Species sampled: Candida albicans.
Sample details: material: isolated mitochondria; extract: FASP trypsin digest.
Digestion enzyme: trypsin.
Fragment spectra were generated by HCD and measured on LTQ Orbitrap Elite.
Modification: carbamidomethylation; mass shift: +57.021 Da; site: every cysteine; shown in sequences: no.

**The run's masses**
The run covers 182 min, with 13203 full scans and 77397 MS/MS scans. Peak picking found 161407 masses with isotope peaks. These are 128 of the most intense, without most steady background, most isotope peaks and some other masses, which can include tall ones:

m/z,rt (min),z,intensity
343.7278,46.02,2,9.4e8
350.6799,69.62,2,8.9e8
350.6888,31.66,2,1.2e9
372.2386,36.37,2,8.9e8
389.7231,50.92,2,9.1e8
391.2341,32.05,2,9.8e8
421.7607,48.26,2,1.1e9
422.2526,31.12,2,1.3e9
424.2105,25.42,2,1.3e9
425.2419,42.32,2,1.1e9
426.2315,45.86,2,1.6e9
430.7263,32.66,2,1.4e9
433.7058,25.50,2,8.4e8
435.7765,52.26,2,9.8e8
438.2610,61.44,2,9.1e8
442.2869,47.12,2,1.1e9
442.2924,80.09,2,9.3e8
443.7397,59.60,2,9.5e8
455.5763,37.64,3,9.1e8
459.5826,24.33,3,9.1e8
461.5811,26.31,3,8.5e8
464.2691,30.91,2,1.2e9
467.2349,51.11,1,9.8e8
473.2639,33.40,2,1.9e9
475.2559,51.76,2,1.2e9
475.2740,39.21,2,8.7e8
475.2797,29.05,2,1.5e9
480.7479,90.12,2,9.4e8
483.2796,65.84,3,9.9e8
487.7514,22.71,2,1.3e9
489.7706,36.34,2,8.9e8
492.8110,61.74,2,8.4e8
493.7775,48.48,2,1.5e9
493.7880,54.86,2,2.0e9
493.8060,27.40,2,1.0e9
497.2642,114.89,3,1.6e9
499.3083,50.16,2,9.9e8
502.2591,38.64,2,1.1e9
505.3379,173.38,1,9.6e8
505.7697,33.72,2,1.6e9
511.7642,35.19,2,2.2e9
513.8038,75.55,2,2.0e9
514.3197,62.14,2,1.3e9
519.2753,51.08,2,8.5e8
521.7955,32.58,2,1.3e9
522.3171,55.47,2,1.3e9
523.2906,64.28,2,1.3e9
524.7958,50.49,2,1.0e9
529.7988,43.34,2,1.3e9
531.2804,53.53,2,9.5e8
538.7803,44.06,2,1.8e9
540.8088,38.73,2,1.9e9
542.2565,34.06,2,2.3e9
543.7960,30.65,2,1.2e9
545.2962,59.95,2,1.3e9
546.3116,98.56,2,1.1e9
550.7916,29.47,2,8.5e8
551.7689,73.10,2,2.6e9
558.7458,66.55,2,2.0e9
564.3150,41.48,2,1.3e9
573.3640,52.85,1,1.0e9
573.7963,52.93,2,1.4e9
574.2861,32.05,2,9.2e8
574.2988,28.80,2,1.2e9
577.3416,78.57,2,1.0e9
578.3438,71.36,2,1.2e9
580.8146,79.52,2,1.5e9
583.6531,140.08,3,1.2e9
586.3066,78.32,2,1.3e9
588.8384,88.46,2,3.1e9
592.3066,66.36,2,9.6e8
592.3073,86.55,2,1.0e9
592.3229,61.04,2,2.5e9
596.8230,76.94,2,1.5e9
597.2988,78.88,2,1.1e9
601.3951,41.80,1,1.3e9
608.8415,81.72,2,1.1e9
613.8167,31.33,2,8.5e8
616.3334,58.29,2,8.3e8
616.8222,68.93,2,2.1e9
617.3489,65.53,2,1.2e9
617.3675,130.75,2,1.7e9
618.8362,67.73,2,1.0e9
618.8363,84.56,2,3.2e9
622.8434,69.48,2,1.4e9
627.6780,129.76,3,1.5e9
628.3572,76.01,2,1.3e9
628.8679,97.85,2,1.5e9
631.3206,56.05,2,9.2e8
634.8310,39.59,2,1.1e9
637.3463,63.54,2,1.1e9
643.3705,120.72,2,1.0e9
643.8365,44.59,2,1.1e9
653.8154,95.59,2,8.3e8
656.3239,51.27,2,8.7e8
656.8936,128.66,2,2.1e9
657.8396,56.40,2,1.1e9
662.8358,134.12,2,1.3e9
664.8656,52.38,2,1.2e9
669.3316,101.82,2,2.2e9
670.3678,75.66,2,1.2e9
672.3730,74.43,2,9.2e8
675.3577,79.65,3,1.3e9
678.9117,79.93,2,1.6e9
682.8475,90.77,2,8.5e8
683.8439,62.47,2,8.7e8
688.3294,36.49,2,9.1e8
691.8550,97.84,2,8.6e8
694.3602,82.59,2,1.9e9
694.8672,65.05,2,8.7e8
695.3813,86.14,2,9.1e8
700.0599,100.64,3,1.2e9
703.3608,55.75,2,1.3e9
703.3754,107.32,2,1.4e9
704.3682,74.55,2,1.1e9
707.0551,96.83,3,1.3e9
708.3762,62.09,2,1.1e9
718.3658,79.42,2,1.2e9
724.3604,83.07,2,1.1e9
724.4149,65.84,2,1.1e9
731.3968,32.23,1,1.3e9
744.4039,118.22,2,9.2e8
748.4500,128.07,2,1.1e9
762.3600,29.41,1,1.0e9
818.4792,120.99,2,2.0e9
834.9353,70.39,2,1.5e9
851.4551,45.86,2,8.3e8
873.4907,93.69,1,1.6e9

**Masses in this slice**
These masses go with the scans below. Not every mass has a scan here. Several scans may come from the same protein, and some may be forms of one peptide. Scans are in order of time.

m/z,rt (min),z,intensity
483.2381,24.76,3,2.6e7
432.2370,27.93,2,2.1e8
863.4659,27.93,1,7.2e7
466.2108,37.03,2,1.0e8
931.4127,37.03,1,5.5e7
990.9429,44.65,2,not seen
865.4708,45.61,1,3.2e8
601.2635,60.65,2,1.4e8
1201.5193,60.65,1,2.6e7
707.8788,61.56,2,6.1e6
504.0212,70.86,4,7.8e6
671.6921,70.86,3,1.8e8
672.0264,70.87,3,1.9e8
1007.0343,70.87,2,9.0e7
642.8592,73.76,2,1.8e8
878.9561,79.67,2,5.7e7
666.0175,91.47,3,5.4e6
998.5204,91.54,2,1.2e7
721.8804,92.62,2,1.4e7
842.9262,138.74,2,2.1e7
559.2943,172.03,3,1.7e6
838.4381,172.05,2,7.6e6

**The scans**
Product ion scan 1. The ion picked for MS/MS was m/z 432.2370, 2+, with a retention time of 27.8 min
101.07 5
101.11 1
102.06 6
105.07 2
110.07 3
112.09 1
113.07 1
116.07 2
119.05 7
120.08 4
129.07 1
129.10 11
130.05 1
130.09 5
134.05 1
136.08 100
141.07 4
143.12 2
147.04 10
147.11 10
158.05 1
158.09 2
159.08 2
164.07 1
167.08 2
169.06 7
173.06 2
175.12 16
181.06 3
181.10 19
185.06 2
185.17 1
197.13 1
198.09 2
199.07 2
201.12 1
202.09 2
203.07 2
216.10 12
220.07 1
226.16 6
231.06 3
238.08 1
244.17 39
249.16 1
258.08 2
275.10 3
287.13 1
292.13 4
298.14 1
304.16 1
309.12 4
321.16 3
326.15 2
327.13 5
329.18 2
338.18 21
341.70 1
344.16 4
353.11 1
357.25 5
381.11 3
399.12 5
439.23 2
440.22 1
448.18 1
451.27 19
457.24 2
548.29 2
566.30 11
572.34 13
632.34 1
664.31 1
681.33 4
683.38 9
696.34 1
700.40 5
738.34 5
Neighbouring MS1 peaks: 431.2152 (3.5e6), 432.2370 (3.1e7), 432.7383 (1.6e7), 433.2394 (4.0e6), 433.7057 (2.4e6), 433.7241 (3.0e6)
Fragment assignments: 136.08 immonium Y | 244.17 y2 | 572.34 y5 | 216.10 int QS | 129.10 y1-H2O | 147.11 y1 | 683.38 y6-NH3 | 226.16 y2-H2O | 700.40 y6 | 357.25 y3 | 101.07 immonium Q | 130.09 y1-NH3 | 292.13 b2 | 344.16 int QSQ | 275.10 b2-NH3 | 326.15 int QSQ-H2O | 329.18 int SQL | 457.24 int QSQL | 198.09 int QS-H2O | 341.70 y6-H2O^2+ | 101.11 immonium K
Candidates, best first:
1. YQSQLPK 0.99
Source protein: Carnitine O-acetyltransferase, mitochondrial (CAT2, Q5AMQ5)

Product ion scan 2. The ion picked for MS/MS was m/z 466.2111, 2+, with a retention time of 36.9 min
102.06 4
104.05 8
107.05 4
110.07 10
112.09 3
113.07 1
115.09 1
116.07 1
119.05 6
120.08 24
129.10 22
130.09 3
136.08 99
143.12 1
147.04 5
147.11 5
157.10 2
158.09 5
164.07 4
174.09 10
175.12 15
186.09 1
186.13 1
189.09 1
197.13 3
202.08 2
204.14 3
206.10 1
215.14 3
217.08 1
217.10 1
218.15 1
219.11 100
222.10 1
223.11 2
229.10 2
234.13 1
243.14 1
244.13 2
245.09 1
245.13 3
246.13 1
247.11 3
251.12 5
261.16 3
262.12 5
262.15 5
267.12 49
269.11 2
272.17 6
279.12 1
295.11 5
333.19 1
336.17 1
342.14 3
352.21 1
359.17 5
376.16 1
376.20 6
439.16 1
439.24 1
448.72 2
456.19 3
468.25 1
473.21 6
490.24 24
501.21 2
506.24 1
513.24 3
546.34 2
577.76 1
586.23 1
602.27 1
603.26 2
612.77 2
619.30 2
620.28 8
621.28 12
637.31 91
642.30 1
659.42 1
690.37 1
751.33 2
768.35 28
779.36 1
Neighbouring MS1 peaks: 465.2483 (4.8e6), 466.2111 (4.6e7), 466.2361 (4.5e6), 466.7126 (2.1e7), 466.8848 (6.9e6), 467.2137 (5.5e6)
Fragment assignments: 136.08 immonium Y | 637.31 y5 | 267.12 a2 | 768.35 y6 | 120.08 immonium F | 490.24 y4 | 175.12 y1 | 104.05 immonium M | 620.28 y5-NH3 | 473.21 y4-NH3 | 376.20 y3 | 295.11 b2 | 262.12 int FN | 251.12 int MF-CO | 158.09 y1-NH3 | 359.17 y3-NH3 | 262.15 y2 | 112.09 immonium R-NH3 | 245.13 y2-NH3 | 619.30 y5-H2O | 229.10 int NN | 751.33 y6-NH3 | 202.08 int NS | 279.12 int MF | 234.13 int FN-CO | 376.16 y6-NH3^2+
Candidates, best first:
1. YMFNNSR 0.99
Source protein: Carnitine O-acetyltransferase, mitochondrial (CAT2, Q5AMQ5)

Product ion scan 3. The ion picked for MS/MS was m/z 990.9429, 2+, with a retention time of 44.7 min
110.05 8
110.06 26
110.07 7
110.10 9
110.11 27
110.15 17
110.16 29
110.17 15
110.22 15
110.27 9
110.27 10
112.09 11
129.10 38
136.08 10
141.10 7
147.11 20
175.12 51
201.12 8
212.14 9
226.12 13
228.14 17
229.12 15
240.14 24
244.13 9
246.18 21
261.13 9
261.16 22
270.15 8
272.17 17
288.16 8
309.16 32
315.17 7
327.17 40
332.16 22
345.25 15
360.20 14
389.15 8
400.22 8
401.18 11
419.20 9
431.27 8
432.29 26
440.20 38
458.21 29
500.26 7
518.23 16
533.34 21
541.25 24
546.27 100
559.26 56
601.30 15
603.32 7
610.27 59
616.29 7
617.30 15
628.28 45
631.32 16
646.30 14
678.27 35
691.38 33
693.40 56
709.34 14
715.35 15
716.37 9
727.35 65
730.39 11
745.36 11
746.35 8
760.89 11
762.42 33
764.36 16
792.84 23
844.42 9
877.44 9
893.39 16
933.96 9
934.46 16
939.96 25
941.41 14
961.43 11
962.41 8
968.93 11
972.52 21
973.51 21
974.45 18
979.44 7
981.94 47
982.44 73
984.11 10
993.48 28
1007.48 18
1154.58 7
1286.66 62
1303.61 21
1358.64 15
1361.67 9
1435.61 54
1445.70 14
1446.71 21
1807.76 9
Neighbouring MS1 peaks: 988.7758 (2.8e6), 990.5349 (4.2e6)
Fragment assignments: 546.27 y5 | 982.44 prec-NH3^2+ | 1435.61 b13 | 175.12 y1 | 981.94 prec-H2O^2+ | 678.27 b7 | 458.21 b5-H2O | 1303.61 y11 | 941.41 y17^2+ | 360.20 y3 | 961.43 y8 | 112.09 immonium R-NH3 | 401.18 b4-H2O | 136.08 immonium Y | 419.20 b4 | 110.07 immonium H
Candidates, best first:
1. VPAEGSDITQHYDGEANR + a sodium ion in place of a proton (+21.982 Da) (site open) 0.30
Source protein: Carnitine O-acetyltransferase, mitochondrial (CAT2, Q5AMQ5), if the peptide is right

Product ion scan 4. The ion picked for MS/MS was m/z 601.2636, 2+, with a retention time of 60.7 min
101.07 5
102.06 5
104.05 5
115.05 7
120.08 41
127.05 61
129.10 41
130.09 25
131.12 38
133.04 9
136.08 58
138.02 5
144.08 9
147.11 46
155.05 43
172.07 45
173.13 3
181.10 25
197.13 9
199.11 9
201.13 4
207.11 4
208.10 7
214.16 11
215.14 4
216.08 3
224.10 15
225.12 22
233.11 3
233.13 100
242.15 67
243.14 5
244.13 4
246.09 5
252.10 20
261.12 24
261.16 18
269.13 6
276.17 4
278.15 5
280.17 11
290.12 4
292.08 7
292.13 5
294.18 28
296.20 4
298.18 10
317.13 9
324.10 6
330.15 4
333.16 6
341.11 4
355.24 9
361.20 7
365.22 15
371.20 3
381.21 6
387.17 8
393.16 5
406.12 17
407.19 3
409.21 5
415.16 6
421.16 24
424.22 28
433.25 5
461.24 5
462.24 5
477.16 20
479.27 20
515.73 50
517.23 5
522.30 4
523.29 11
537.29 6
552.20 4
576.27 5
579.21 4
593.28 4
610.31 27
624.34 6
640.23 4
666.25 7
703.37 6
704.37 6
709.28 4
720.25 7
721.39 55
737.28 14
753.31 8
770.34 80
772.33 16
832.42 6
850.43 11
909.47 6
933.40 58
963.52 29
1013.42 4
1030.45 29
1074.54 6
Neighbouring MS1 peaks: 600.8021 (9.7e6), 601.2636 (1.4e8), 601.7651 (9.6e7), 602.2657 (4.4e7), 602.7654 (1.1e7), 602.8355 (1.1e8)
Fragment assignments: 770.34 y6 | 136.08 immonium Y | 933.40 y7 | 515.73 y8^2+ | 147.11 y1 | 172.07 b2 | 155.05 b2-NH3 | 129.10 y1-H2O | 120.08 immonium F | 1030.45 y8 | 294.18 y2 | 610.31 y5 | 130.09 y1-NH3 | 421.16 int PYC | 479.27 y4 | 252.10 b3-NH3 | 477.16 int CMNA | 406.12 int CMN | 365.22 y3 | 737.28 int PYCMNA | 133.04 immonium C(cam) | 144.08 a2 | 317.13 int MNA | 753.31 y6-NH3 | 666.25 int PYCMN | 333.16 int NAF | 415.16 b4-NH3 | 269.13 b3 | 462.24 y4-NH3 | 104.05 immonium M | 593.28 y5-NH3 | 276.17 y2-H2O | 552.20 int PYCM | 1013.42 y8-NH3
Candidates, best first:
1. GNPYCMNAFK 0.99
Source protein: Carnitine O-acetyltransferase, mitochondrial (CAT2, Q5AMQ5)

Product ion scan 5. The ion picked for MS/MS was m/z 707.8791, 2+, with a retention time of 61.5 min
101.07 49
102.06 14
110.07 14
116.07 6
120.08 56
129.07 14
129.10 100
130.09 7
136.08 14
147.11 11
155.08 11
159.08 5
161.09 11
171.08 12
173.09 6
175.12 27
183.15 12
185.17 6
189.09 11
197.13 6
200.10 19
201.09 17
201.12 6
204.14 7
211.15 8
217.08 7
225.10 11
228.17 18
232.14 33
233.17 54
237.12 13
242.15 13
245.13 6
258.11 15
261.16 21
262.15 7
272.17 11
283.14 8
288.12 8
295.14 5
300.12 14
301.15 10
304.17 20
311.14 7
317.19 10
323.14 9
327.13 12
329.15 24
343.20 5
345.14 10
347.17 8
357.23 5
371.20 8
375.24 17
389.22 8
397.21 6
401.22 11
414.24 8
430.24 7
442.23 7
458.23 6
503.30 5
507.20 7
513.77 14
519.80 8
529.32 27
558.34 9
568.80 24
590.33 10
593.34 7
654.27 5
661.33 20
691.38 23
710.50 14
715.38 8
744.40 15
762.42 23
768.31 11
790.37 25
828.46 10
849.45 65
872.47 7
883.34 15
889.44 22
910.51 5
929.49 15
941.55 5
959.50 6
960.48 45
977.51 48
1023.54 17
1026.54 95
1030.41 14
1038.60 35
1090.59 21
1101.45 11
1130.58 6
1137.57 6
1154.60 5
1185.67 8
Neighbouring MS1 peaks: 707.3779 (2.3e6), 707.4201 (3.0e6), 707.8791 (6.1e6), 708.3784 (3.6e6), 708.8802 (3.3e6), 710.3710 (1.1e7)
Fragment assignments: 1026.54 y11 | 120.08 immonium F | 233.17 a2 | 101.07 immonium Q | 175.12 y1 | 329.15 int AGEA | 568.80 y12-H2O^2+ | 261.16 b2 | 744.40 y7 | 929.49 y10 | 258.11 int AGE | 102.06 immonium E | 513.77 y11^2+ | 558.34 y5 | 389.22 b3 | 283.14 int QPG | 371.20 int GEAL | 872.47 y9 | 442.23 int EALQ | 1137.57 y12-NH3 | 1154.60 y12
Candidates, best first:
1. FIQPGGAGEALQAR 0.99
Source protein: Carnitine O-acetyltransferase, mitochondrial (CAT2, Q5AMQ5)

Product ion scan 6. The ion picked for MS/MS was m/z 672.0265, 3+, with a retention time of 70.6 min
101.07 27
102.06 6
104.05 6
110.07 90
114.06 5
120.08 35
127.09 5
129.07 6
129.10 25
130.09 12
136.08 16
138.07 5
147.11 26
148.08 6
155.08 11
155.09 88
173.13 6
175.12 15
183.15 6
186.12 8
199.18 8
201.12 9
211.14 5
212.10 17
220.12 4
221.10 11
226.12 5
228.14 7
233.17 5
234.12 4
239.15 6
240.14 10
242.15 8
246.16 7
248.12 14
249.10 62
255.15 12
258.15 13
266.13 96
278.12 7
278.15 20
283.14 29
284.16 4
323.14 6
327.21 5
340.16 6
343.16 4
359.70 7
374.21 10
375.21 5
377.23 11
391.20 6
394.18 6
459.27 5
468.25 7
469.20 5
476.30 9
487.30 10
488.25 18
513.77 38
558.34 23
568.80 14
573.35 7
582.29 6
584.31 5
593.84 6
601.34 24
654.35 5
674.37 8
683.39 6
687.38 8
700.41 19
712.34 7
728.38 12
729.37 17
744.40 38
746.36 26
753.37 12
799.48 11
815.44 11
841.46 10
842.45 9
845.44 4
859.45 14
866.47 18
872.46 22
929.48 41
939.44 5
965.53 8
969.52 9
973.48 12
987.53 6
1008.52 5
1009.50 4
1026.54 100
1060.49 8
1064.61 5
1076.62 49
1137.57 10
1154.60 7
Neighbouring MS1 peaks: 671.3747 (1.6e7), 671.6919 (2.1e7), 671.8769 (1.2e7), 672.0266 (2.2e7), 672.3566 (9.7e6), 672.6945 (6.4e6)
Fragment assignments: 1026.54 y11 | 929.48 y10 | 513.77 y11^2+ | 744.40 y7 | 120.08 immonium F | 283.14 int QPG | 101.07 a1 | 558.34 y5 | 872.46 y9 | 729.37 b6-NH3 | 212.10 int PGG | 175.12 y1 | 568.80 y12-H2O^2+ | 728.38 b6-H2O | 815.44 y8 | 487.30 y4 | 374.21 y3 | 1137.57 y12-NH3 | 240.14 b2-NH3 | 841.46 b7-H2O | 842.45 b7-NH3 | 969.52 b8-H2O | 687.38 y6 | 246.16 y2 | 1154.60 y12 | 468.25 b4-NH3 | 582.29 b5-NH3 | 987.53 b8 | 239.15 b2-H2O | 340.16 int QPGG | 102.06 immonium E | 343.16 int VEN | 1009.50 y11-NH3
Candidates, best first:
1. QKVENFIQPGGAGEALQAR at M+1 0.99
Source protein: Carnitine O-acetyltransferase, mitochondrial (CAT2, Q5AMQ5)

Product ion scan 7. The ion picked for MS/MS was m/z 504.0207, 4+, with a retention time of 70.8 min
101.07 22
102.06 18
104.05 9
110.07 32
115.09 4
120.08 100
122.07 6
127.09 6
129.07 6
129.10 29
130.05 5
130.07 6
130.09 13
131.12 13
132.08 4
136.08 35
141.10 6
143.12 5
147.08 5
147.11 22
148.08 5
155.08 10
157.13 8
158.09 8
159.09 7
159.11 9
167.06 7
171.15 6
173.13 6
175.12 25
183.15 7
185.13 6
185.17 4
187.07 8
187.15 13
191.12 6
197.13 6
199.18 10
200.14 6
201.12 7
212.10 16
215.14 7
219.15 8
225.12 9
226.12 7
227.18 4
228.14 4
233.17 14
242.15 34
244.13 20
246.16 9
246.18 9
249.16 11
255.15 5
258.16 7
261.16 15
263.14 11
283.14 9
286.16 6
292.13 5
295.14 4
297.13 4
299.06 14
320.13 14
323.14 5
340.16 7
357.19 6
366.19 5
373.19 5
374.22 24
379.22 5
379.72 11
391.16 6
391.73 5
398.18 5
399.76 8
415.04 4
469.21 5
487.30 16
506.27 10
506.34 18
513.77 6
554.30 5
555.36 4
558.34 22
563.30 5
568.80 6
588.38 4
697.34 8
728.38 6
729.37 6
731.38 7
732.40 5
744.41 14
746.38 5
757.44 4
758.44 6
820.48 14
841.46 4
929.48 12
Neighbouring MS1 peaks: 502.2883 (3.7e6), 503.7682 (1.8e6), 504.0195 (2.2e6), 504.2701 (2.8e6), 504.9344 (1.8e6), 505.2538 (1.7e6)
Relative to scan 5, this peptide measures about 598.31 Da heavier. The peaks in common include scan 5's y1, y5, y7, y10 and y11^2+.
Fragment assignments: 120.08 immonium F | 175.12 y1 | 374.22 y3 | 558.34 y5 | 101.07 a1 | 102.06 immonium E | 487.30 y4 | 212.10 int PGG | 744.41 y7 | 929.48 y10 | 283.14 int QPG | 246.16 y2 | 158.09 y1-NH3 | 340.16 int QPGG | 513.77 y11^2+ | 729.37 b6-NH3 | 357.19 y3-NH3 | 728.38 b14^2+ | 568.80 y12-H2O^2+ | 469.21 int PGGAGE | 746.38 b6 | 841.46 b7-H2O
Candidates, best first:
1. QKVENFIQPGGAGEALQAR 0.99
Source protein: Carnitine O-acetyltransferase, mitochondrial (CAT2, Q5AMQ5)

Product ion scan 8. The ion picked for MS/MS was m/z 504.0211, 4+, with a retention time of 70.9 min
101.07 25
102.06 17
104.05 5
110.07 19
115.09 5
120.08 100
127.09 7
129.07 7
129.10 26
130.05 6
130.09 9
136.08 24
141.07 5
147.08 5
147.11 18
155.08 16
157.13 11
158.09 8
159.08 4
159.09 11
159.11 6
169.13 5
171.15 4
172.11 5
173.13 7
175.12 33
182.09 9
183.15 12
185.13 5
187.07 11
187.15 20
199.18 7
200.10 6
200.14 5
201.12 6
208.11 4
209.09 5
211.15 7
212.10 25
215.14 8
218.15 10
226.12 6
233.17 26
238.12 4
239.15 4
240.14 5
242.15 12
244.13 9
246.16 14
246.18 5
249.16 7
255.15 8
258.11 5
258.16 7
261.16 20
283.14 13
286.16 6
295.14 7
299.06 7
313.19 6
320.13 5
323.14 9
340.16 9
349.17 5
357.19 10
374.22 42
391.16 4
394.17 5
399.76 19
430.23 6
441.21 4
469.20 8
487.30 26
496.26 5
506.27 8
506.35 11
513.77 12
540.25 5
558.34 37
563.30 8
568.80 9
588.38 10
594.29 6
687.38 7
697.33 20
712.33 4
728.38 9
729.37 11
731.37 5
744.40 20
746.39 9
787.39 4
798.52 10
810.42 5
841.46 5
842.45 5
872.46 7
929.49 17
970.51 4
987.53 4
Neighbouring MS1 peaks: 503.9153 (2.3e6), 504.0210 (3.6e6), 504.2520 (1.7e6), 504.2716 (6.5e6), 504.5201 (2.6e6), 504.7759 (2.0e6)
Same precursor as scan 7 and at about the same time. The peaks in common include scan 7's y1, y2, y3, y4, y5, y7, y10 and y11^2+.
Fragment assignments: 120.08 immonium F | 374.22 y3 | 558.34 y5 | 175.12 y1 | 487.30 y4 | 101.07 a1 | 212.10 int PGG | 744.40 y7 | 929.49 y10 | 102.06 immonium E | 246.16 y2 | 283.14 int QPG | 513.77 y11^2+ | 729.37 b6-NH3 | 357.19 y3-NH3 | 746.39 b6 | 340.16 int QPGG | 568.80 y12-H2O^2+ | 158.09 y1-NH3 | 469.20 int PGGAGE | 687.38 y6 | 872.46 y9 | 313.19 int ALQ | 258.11 int AGE | 842.45 b7-NH3 | 841.46 b7-H2O | 240.14 b2-NH3 | 970.51 b8-NH3 | 391.16 int ENF | 987.53 b8 | 239.15 b2-H2O
Candidates, best first:
1. QKVENFIQPGGAGEALQAR 0.99
Source protein: Carnitine O-acetyltransferase, mitochondrial (CAT2, Q5AMQ5)

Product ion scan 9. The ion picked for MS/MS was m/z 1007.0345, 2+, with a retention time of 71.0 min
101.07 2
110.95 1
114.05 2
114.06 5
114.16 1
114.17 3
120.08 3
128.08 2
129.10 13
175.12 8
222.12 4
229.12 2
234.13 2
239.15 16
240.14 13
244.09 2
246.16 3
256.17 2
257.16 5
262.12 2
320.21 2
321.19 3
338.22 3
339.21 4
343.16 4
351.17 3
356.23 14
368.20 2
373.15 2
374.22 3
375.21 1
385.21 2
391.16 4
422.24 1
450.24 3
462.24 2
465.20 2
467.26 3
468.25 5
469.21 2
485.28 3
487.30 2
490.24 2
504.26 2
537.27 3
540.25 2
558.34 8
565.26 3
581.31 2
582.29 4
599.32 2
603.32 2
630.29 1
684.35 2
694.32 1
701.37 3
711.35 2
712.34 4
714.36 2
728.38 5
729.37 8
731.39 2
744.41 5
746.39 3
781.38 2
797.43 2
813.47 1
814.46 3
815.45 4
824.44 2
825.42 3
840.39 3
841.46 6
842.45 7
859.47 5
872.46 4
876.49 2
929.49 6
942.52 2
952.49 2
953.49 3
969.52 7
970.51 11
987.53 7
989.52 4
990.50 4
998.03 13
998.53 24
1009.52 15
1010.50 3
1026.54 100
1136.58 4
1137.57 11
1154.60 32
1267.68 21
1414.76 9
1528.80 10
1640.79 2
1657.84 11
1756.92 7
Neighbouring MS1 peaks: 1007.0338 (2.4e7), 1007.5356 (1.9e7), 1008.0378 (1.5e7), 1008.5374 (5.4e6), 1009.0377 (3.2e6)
The same neutral mass as scan 7, at another charge and at about the same time. The peaks in common include that scan's b6, y1, y2, y3, y4, y5, y7 and y10.
Fragment assignments: 1026.54 y11 | 1154.60 y12 | 998.53 prec-NH3^2+ | 1267.68 y13 | 239.15 b2-H2O | 1009.52 y11-NH3 | 356.23 b3 | 998.03 prec-H2O^2+ | 240.14 b2-NH3 | 970.51 b8-NH3 | 1657.84 y16 | 1137.57 y12-NH3 | 1528.80 y15 | 1414.76 y14 | 558.34 y5 | 729.37 b6-NH3 | 175.12 y1 | 987.53 b8 | 1756.92 y17 | 969.52 b8-H2O | 842.45 b7-NH3 | 841.46 b7-H2O | 929.49 y10 | 257.16 b2 | 859.47 b7 | 744.41 y7 | 468.25 b4-NH3 | 872.46 y9 | 582.29 b5-NH3 | 339.21 b3-NH3 | 1136.58 y12-H2O | 815.45 y8 | 391.16 int ENF | 343.16 int VEN | 374.22 y3 | 467.26 b4-H2O | 746.39 b6 | 246.16 y2 | 120.08 immonium F | 338.22 b3-H2O | 485.28 b4 | 490.24 int VENF | 581.31 b5-H2O | 101.07 a1 | 469.21 int PGGAGE | 599.32 b5 | 487.30 y4 | 244.09 int EN | 229.12 int VE | 373.15 int ENF-H2O | 234.13 int NF-CO | 262.12 int NF | 797.43 y8-H2O | 375.21 int NFI
Candidates, best first:
1. QKVENFIQPGGAGEALQAR 0.99
Source protein: Carnitine O-acetyltransferase, mitochondrial (CAT2, Q5AMQ5)

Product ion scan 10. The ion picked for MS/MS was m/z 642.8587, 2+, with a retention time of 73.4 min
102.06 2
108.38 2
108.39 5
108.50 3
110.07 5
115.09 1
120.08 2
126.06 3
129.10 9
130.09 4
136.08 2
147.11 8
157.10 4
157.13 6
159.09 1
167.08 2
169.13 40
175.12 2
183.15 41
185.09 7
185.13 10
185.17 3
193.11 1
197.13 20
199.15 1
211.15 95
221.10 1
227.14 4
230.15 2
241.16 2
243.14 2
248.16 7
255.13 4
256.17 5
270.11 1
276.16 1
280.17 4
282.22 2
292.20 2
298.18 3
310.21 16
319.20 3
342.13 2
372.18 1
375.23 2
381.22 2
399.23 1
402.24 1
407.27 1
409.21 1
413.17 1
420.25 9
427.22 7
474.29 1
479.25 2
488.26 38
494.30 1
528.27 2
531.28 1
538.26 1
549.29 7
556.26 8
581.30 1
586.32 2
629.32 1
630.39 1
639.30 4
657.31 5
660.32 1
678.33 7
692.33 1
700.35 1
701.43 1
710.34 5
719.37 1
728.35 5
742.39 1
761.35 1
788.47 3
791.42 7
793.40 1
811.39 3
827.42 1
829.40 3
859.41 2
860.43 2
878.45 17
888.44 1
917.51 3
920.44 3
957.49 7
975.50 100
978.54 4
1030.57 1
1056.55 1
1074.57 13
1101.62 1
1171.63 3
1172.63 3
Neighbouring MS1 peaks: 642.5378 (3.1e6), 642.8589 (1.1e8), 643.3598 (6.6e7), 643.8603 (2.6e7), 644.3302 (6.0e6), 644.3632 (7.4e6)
Fragment assignments: 975.50 y9 | 211.15 b2 | 183.15 a2 | 169.13 int PV-CO | 488.26 y9^2+ | 197.13 int PV | 878.45 y8 | 310.21 b3 | 1074.57 y10 | 129.10 y1-H2O | 420.25 y4 | 556.26 int PSLEE | 147.11 y1 | 427.22 int PSLE | 185.09 int PS | 248.16 y2 | 791.42 y7 | 549.29 y5 | 957.49 y9-H2O | 678.33 y6 | 657.31 int PSLEET | 130.09 y1-NH3 | 157.10 int PS-CO | 280.17 int PSL-H2O | 319.20 y3 | 298.18 int PSL | 1172.63 y11 M+1 | 1171.63 y11 | 292.20 b3-H2O | 282.22 a3 | 479.25 y9-H2O^2+ | 167.08 int PS-H2O | 243.14 int LE | 102.06 immonium E | 230.15 y2-H2O | 381.22 int PVPS | 586.32 y11^2+ | 531.28 y5-H2O | 402.24 y4-H2O | 660.32 y6-H2O | 372.18 int LEE | 407.27 b4 | 494.30 b5
Candidates, best first:
1. LPVPSLEETATK 0.99
Source protein: Carnitine O-acetyltransferase, mitochondrial (CAT2, Q5AMQ5)

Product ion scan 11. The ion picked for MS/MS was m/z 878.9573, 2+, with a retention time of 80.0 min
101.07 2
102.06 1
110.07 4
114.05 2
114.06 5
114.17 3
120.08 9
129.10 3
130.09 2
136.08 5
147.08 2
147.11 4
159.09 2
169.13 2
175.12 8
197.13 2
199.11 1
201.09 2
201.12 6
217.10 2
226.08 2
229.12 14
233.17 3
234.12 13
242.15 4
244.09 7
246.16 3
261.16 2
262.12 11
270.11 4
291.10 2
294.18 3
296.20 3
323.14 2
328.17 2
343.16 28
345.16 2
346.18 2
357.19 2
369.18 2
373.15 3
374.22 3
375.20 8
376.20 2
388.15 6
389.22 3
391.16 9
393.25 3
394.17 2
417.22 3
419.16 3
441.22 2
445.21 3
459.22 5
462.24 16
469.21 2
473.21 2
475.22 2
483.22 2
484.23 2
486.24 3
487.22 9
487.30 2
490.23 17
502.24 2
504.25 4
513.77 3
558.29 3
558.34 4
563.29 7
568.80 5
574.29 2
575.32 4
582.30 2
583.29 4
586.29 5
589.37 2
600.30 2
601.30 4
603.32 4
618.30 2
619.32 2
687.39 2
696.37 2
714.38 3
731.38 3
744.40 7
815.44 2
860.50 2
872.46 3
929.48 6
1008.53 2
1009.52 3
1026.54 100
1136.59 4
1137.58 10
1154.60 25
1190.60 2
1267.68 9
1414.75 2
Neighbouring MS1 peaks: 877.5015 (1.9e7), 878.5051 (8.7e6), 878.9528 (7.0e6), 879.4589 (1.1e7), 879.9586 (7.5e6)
Compared with scan 7, this peptide measures about 256.15 Da lighter. Recurring here: that scan's y1, y2, y3, y4, y5, y7, y10 and y11^2+. Moved by the same mass: that scan's b6 to 490.23 (b4 here).
Fragment assignments: 1026.54 y11 | 343.16 b3 | 1154.60 y12 | 490.23 b4 | 462.24 a4 | 229.12 b2 | 234.12 int NF-CO | 262.12 int NF | 1137.58 y12-NH3 | 391.16 int ENF | 120.08 immonium F | 1267.68 y13 | 375.20 int NFI | 175.12 y1 | 744.40 y7 | 244.09 int EN | 929.48 y10 | 201.12 a2 | 568.80 y12-H2O^2+ | 586.29 b5-NH3 | 504.25 int ENFI | 558.34 y5 | 575.32 a5 | 603.32 b5 | 1136.59 y12-H2O | 242.15 int IQ | 233.17 int FI-CO | 513.77 y11^2+ | 373.15 int ENF-H2O | 1009.52 y11-NH3 | 872.46 y9 | 731.38 b6 | 246.16 y2 | 374.22 y3 | 389.22 int FIQ | 815.44 y8 | 226.08 int EN-H2O | 469.21 int PGGAGE | 101.07 immonium Q | 201.09 int EA | 487.30 y4 | 1008.53 y11-H2O | 261.16 int FI | 687.39 y6 | 473.21 b4-NH3 | 1414.75 y14 | 102.06 immonium E
Candidates, best first:
1. VENFIQPGGAGEALQAR 0.99
Source protein: Carnitine O-acetyltransferase, mitochondrial (CAT2, Q5AMQ5)

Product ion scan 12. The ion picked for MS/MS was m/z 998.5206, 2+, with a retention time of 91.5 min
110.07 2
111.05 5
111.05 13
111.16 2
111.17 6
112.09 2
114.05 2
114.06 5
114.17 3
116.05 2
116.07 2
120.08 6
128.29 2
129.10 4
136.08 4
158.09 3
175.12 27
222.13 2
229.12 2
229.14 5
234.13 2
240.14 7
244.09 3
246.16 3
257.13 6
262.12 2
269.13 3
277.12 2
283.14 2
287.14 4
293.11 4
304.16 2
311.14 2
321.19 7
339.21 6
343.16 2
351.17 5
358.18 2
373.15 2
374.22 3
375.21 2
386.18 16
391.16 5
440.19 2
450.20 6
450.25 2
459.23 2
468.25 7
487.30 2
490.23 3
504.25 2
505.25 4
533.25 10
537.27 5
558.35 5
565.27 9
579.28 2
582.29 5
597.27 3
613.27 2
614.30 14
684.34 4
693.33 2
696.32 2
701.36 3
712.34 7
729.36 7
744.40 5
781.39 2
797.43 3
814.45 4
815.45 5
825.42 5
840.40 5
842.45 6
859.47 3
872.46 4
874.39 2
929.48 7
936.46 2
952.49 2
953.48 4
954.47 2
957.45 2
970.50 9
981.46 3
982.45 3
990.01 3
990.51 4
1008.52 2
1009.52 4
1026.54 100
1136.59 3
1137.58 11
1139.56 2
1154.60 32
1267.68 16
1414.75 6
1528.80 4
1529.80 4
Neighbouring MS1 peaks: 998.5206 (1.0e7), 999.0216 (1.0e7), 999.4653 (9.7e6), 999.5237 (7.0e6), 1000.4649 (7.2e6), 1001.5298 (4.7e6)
Relative to scan 7, this peptide measures about 17.03 Da lighter. The peaks in common include that scan's y1, y2, y3, y4, y5, y7 and y10. Moved by the same mass: that scan's b6 to 729.36.
Fragment assignments: 1026.54 y11 | 1154.60 y12 | 175.12 y1 | 1267.68 y13 | 1137.58 y12-NH3 | 970.50 b8 | 565.27 b5-NH3 | 468.25 b4 | 729.36 b6 | 712.34 b6-NH3 | 929.48 y10 | 321.19 b3-H2O | 240.14 b2 | 1414.75 y14 | 842.45 b7 | 339.21 b3 | 120.08 immonium F | 825.42 b7-NH3 | 558.35 y5 | 582.29 b5 | 815.45 y8 | 391.16 int ENF | 744.40 y7 | 953.48 b8-NH3 | 1009.52 y11-NH3 | 872.46 y9 | 814.45 a7 | 1529.80 y15 M+1 | 990.51 prec-NH3^2+ M+1 | 1528.80 y15 | 797.43 y8-H2O | 1136.59 y12-H2O | 246.16 y2 | 374.22 y3 | 701.36 a6 | 244.09 int EN | 158.09 y1-NH3 | 490.23 int VENF | 990.01 prec-NH3^2+ | 112.09 immonium R-NH3 | 375.21 int NFI | 262.12 int NF | 952.49 b8-H2O | 504.25 int ENFI | 234.13 int NF-CO | 343.16 int VEN | 487.30 y4 | 373.15 int ENF-H2O | 222.13 b2-H2O | 1008.52 y11-H2O | 229.12 int VE
Candidates, best first:
1. (pyro)-QKVENFIQPGGAGEALQAR 0.99
Source protein: Carnitine O-acetyltransferase, mitochondrial (CAT2, Q5AMQ5)

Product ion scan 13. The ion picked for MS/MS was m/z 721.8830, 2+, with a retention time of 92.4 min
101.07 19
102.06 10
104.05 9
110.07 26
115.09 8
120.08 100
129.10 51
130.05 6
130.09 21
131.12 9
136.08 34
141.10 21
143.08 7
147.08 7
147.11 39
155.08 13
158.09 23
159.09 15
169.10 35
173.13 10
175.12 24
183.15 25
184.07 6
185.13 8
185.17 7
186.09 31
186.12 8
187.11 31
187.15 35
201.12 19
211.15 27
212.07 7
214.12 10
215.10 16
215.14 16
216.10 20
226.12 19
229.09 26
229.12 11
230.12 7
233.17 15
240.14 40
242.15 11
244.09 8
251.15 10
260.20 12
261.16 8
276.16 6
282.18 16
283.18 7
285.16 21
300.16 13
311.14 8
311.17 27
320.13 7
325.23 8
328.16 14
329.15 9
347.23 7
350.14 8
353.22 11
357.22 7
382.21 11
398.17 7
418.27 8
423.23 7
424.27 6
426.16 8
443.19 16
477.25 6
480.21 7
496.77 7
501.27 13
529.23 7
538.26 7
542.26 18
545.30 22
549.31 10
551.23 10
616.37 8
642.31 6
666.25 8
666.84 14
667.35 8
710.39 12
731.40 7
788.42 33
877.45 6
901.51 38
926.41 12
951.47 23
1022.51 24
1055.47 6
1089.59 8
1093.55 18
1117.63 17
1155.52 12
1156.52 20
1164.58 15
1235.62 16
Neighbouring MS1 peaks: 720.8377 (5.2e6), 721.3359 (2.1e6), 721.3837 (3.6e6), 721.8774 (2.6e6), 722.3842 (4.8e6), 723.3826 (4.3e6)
Fragment assignments: 129.10 y1-H2O | 147.11 y1 | 901.51 y8 | 788.42 y7 | 187.11 a2 | 130.09 y1-NH3 | 101.07 immonium Q | 542.26 b5 | 443.19 b4 | 215.10 b2 | 260.20 y2 | 329.15 b3 | 311.14 b3-H2O | 616.37 y5 | 426.16 b4-NH3 | 731.40 y6
Candidates, best first:
1. DVNNVIGN(deam)DQLLK 0.98
Source protein: Carnitine O-acetyltransferase, mitochondrial (CAT2, Q5AMQ5)

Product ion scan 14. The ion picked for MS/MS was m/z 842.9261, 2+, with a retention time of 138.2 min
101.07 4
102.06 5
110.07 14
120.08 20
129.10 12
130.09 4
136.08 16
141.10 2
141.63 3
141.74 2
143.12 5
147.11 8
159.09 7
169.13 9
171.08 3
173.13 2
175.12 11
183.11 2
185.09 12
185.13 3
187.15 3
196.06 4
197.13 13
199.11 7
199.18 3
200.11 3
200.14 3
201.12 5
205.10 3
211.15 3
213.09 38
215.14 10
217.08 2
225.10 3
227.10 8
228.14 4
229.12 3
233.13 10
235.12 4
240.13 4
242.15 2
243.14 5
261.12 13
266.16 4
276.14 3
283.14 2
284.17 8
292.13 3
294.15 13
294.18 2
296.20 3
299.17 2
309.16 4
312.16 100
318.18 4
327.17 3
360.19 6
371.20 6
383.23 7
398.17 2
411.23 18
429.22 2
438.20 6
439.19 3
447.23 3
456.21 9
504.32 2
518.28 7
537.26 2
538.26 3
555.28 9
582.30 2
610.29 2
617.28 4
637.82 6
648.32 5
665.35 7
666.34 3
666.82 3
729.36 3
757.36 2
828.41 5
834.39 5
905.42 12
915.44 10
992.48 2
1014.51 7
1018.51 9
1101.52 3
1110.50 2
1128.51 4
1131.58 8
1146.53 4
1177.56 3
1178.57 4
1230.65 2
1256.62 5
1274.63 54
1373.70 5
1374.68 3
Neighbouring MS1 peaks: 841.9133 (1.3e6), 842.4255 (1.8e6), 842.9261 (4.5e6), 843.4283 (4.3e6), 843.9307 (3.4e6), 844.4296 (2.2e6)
Fragment assignments: 312.16 b3 | 1274.63 y10 | 213.09 b2 | 120.08 immonium F | 411.23 b4 | 136.08 immonium Y | 110.07 immonium H | 197.13 int PV | 294.15 b3-H2O | 261.12 int PY | 185.09 a2 | 129.10 y1-H2O | 233.13 int PY-CO | 915.44 y7 | 169.13 int PV-CO | 284.17 a3 | 147.11 y1 | 665.35 y5 | 383.23 a4 | 518.28 y4 | 1014.51 y8 | 371.20 y3 | 360.19 int VPY | 637.82 y10^2+ | 1256.62 y10-H2O | 648.32 y5-NH3 | 828.41 y6 | 1373.70 y11 | 130.09 y1-NH3 | 266.16 y2-H2O | 225.10 int SH | 447.23 int PYVS | 296.20 int PVV | 398.17 int SYF | 610.29 int PYVSY | 757.36 int PYVSYF
Candidates, best first:
1. DPVVPYVSYFFSHK 0.99
Source protein: Carnitine O-acetyltransferase, mitochondrial (CAT2, Q5AMQ5)

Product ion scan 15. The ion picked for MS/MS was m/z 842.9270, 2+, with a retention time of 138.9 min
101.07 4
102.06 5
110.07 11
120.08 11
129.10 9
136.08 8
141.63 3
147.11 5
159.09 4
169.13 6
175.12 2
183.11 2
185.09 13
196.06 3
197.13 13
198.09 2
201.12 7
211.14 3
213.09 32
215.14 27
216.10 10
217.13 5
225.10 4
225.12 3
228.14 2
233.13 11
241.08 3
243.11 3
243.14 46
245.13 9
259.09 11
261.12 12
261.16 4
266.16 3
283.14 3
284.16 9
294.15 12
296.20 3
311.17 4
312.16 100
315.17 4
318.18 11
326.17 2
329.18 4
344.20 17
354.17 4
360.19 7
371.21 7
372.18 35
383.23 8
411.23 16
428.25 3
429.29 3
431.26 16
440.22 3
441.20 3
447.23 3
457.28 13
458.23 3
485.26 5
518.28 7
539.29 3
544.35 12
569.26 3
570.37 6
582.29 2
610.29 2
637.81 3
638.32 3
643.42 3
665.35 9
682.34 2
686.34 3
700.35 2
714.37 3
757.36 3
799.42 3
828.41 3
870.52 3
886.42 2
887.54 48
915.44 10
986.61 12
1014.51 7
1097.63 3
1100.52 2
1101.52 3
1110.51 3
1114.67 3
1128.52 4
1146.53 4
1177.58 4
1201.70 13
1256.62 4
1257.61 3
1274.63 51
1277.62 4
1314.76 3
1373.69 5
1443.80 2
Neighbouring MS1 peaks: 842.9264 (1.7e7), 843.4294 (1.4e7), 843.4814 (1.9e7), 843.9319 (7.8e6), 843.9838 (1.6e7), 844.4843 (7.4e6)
The same precursor as scan 14. Shared peaks include scan 14's y4, y5, y6, y7, y8, y10, y10^2+ and y11.
Fragment assignments: 312.16 b3 | 1274.63 y10 | 213.09 b2 | 411.23 b4 | 185.09 a2 | 294.15 b3-H2O | 120.08 immonium F | 110.07 immonium H | 915.44 y7 | 284.16 a3 | 129.10 y1-H2O | 665.35 y5 | 136.08 immonium Y | 383.23 a4 | 371.21 y3 | 360.19 int VPY | 1014.51 y8 | 518.28 y4 | 147.11 y1 | 1373.69 y11 | 1256.62 y10-H2O | 1177.58 y9 | 1257.61 y10-NH3 | 828.41 y6 | 757.36 int PYVSYF | 638.32 y10^2+ M+1 | 637.81 y10^2+ | 447.23 int PYVS | 296.20 int PVV | 458.23 y7^2+ | 610.29 int PYVSY
Candidates, best first:
1. DPVVPYVSYFFSHK 0.99
Source protein: Carnitine O-acetyltransferase, mitochondrial (CAT2, Q5AMQ5)
Likely co-fragmented peptide: IEELSQVPFVILGNK, charge 2, m/z 843.48; its peaks: 243.14 b2 | 261.16 y2 | 318.18 y3 | 372.18 b3 | 431.26 y4 | 485.26 b4 | 544.35 y5 | 643.42 y6 | 799.42 b7 | 887.54 y8 | 986.61 y9 | 1114.67 y10 | 1201.70 y11

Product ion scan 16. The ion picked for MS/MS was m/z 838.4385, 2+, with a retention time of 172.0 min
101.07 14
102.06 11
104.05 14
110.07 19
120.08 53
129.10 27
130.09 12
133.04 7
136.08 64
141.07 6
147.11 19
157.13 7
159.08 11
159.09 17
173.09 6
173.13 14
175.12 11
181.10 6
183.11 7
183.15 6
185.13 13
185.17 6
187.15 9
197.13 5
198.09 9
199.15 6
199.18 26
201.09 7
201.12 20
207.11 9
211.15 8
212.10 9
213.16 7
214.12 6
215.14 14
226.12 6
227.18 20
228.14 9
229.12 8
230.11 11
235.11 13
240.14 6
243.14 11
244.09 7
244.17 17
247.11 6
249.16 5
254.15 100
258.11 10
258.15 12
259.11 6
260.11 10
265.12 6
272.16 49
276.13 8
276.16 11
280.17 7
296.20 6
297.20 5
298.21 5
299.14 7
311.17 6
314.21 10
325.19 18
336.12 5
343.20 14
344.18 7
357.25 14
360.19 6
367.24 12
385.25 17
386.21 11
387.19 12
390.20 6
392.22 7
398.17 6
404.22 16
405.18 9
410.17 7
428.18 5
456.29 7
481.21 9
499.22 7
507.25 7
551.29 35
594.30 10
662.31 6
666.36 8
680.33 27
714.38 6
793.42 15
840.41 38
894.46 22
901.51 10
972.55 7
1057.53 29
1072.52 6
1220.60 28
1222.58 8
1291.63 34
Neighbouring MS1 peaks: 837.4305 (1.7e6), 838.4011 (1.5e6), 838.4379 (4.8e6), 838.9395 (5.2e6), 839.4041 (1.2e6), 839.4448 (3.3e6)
Fragment assignments: 254.15 b3-H2O | 136.08 immonium Y | 120.08 immonium F | 272.16 b3 | 551.29 y4 | 1291.63 y10 | 1057.53 y8 | 1220.60 y9 | 129.10 y1-H2O | 680.33 y5 | 199.18 int LI-CO | 894.46 y7 | 201.12 int SL | 227.18 int LI | 147.11 y1 | 385.25 b4 | 244.17 a3 | 404.22 y3 | 793.42 y6 | 173.13 int SL-CO | 215.14 int TI | 101.07 immonium Q | 357.25 a4 | 185.13 int IA | 235.11 int AY | 367.24 b4-H2O | 258.15 y2-H2O | 130.09 y1-NH3 | 387.19 y3-NH3 | 230.11 int QE-CO | 386.21 y3-H2O | 159.08 b2 | 102.06 immonium E | 243.14 int IE | 258.11 int QE | 314.21 int SLI | 405.18 int EFQ | 207.11 int AY-CO | 187.15 int TI-CO | 410.17 int YYT-H2O | 157.13 int IA-CO | 183.11 int SL-H2O | 456.29 b5 | 499.22 int AYYT | 507.25 int YTIE | 141.07 b2-H2O | 296.20 int SLI-H2O | 265.12 int YT | 662.31 y5-H2O | 390.20 int IEF | 247.11 int YT-H2O | 398.17 int AYY | 298.21 int LIA | 197.13 int TI-H2O | 428.18 int YYT
Candidates, best first:
1. ASLIAYYTIEFQEK 0.99
Source protein: Carnitine O-acetyltransferase, mitochondrial (CAT2, Q5AMQ5)

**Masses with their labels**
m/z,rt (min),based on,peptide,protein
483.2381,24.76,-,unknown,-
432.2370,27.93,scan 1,YQSQLPK,CAT2
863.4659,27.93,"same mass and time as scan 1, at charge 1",YQSQLPK,CAT2
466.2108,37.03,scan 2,YMFNNSR,CAT2
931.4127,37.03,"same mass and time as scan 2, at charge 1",YMFNNSR,CAT2
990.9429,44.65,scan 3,VPAEGSDITQHYDGEANR with a sodium ion in place of a proton (+21.982 Da) (unlocalised) (only a guess),"CAT2, if the peptide is right"
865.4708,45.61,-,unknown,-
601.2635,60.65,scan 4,GNPYCMNAFK,CAT2
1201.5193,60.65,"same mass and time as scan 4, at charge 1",GNPYCMNAFK,CAT2
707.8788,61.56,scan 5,FIQPGGAGEALQAR,CAT2
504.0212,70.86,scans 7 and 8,QKVENFIQPGGAGEALQAR,CAT2
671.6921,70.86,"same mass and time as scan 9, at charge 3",QKVENFIQPGGAGEALQAR,CAT2
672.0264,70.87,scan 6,QKVENFIQPGGAGEALQAR at M+1,CAT2
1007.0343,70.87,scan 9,QKVENFIQPGGAGEALQAR,CAT2
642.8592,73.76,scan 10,LPVPSLEETATK,CAT2
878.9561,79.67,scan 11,VENFIQPGGAGEALQAR,CAT2
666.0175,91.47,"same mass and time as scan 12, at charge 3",(pyro)-QKVENFIQPGGAGEALQAR,CAT2
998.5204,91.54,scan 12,(pyro)-QKVENFIQPGGAGEALQAR,CAT2
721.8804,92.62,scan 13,DVNNVIGN(deam)DQLLK,CAT2
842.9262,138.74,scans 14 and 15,DPVVPYVSYFFSHK,CAT2
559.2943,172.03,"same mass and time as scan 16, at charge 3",ASLIAYYTIEFQEK,CAT2
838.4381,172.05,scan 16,ASLIAYYTIEFQEK,CAT2

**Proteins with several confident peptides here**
- Scans 1, 2, 4, 5, 6, 7, 8, 9, 10, 11, 12, 13, 14, 15 and 16: 10 peptides of Carnitine O-acetyltransferase, mitochondrial (CAT2, Q5AMQ5). These scans cover residues 42-60, 79-97, 123-163 and 176-192 of its 632 residues. Scan 3 may belong here too.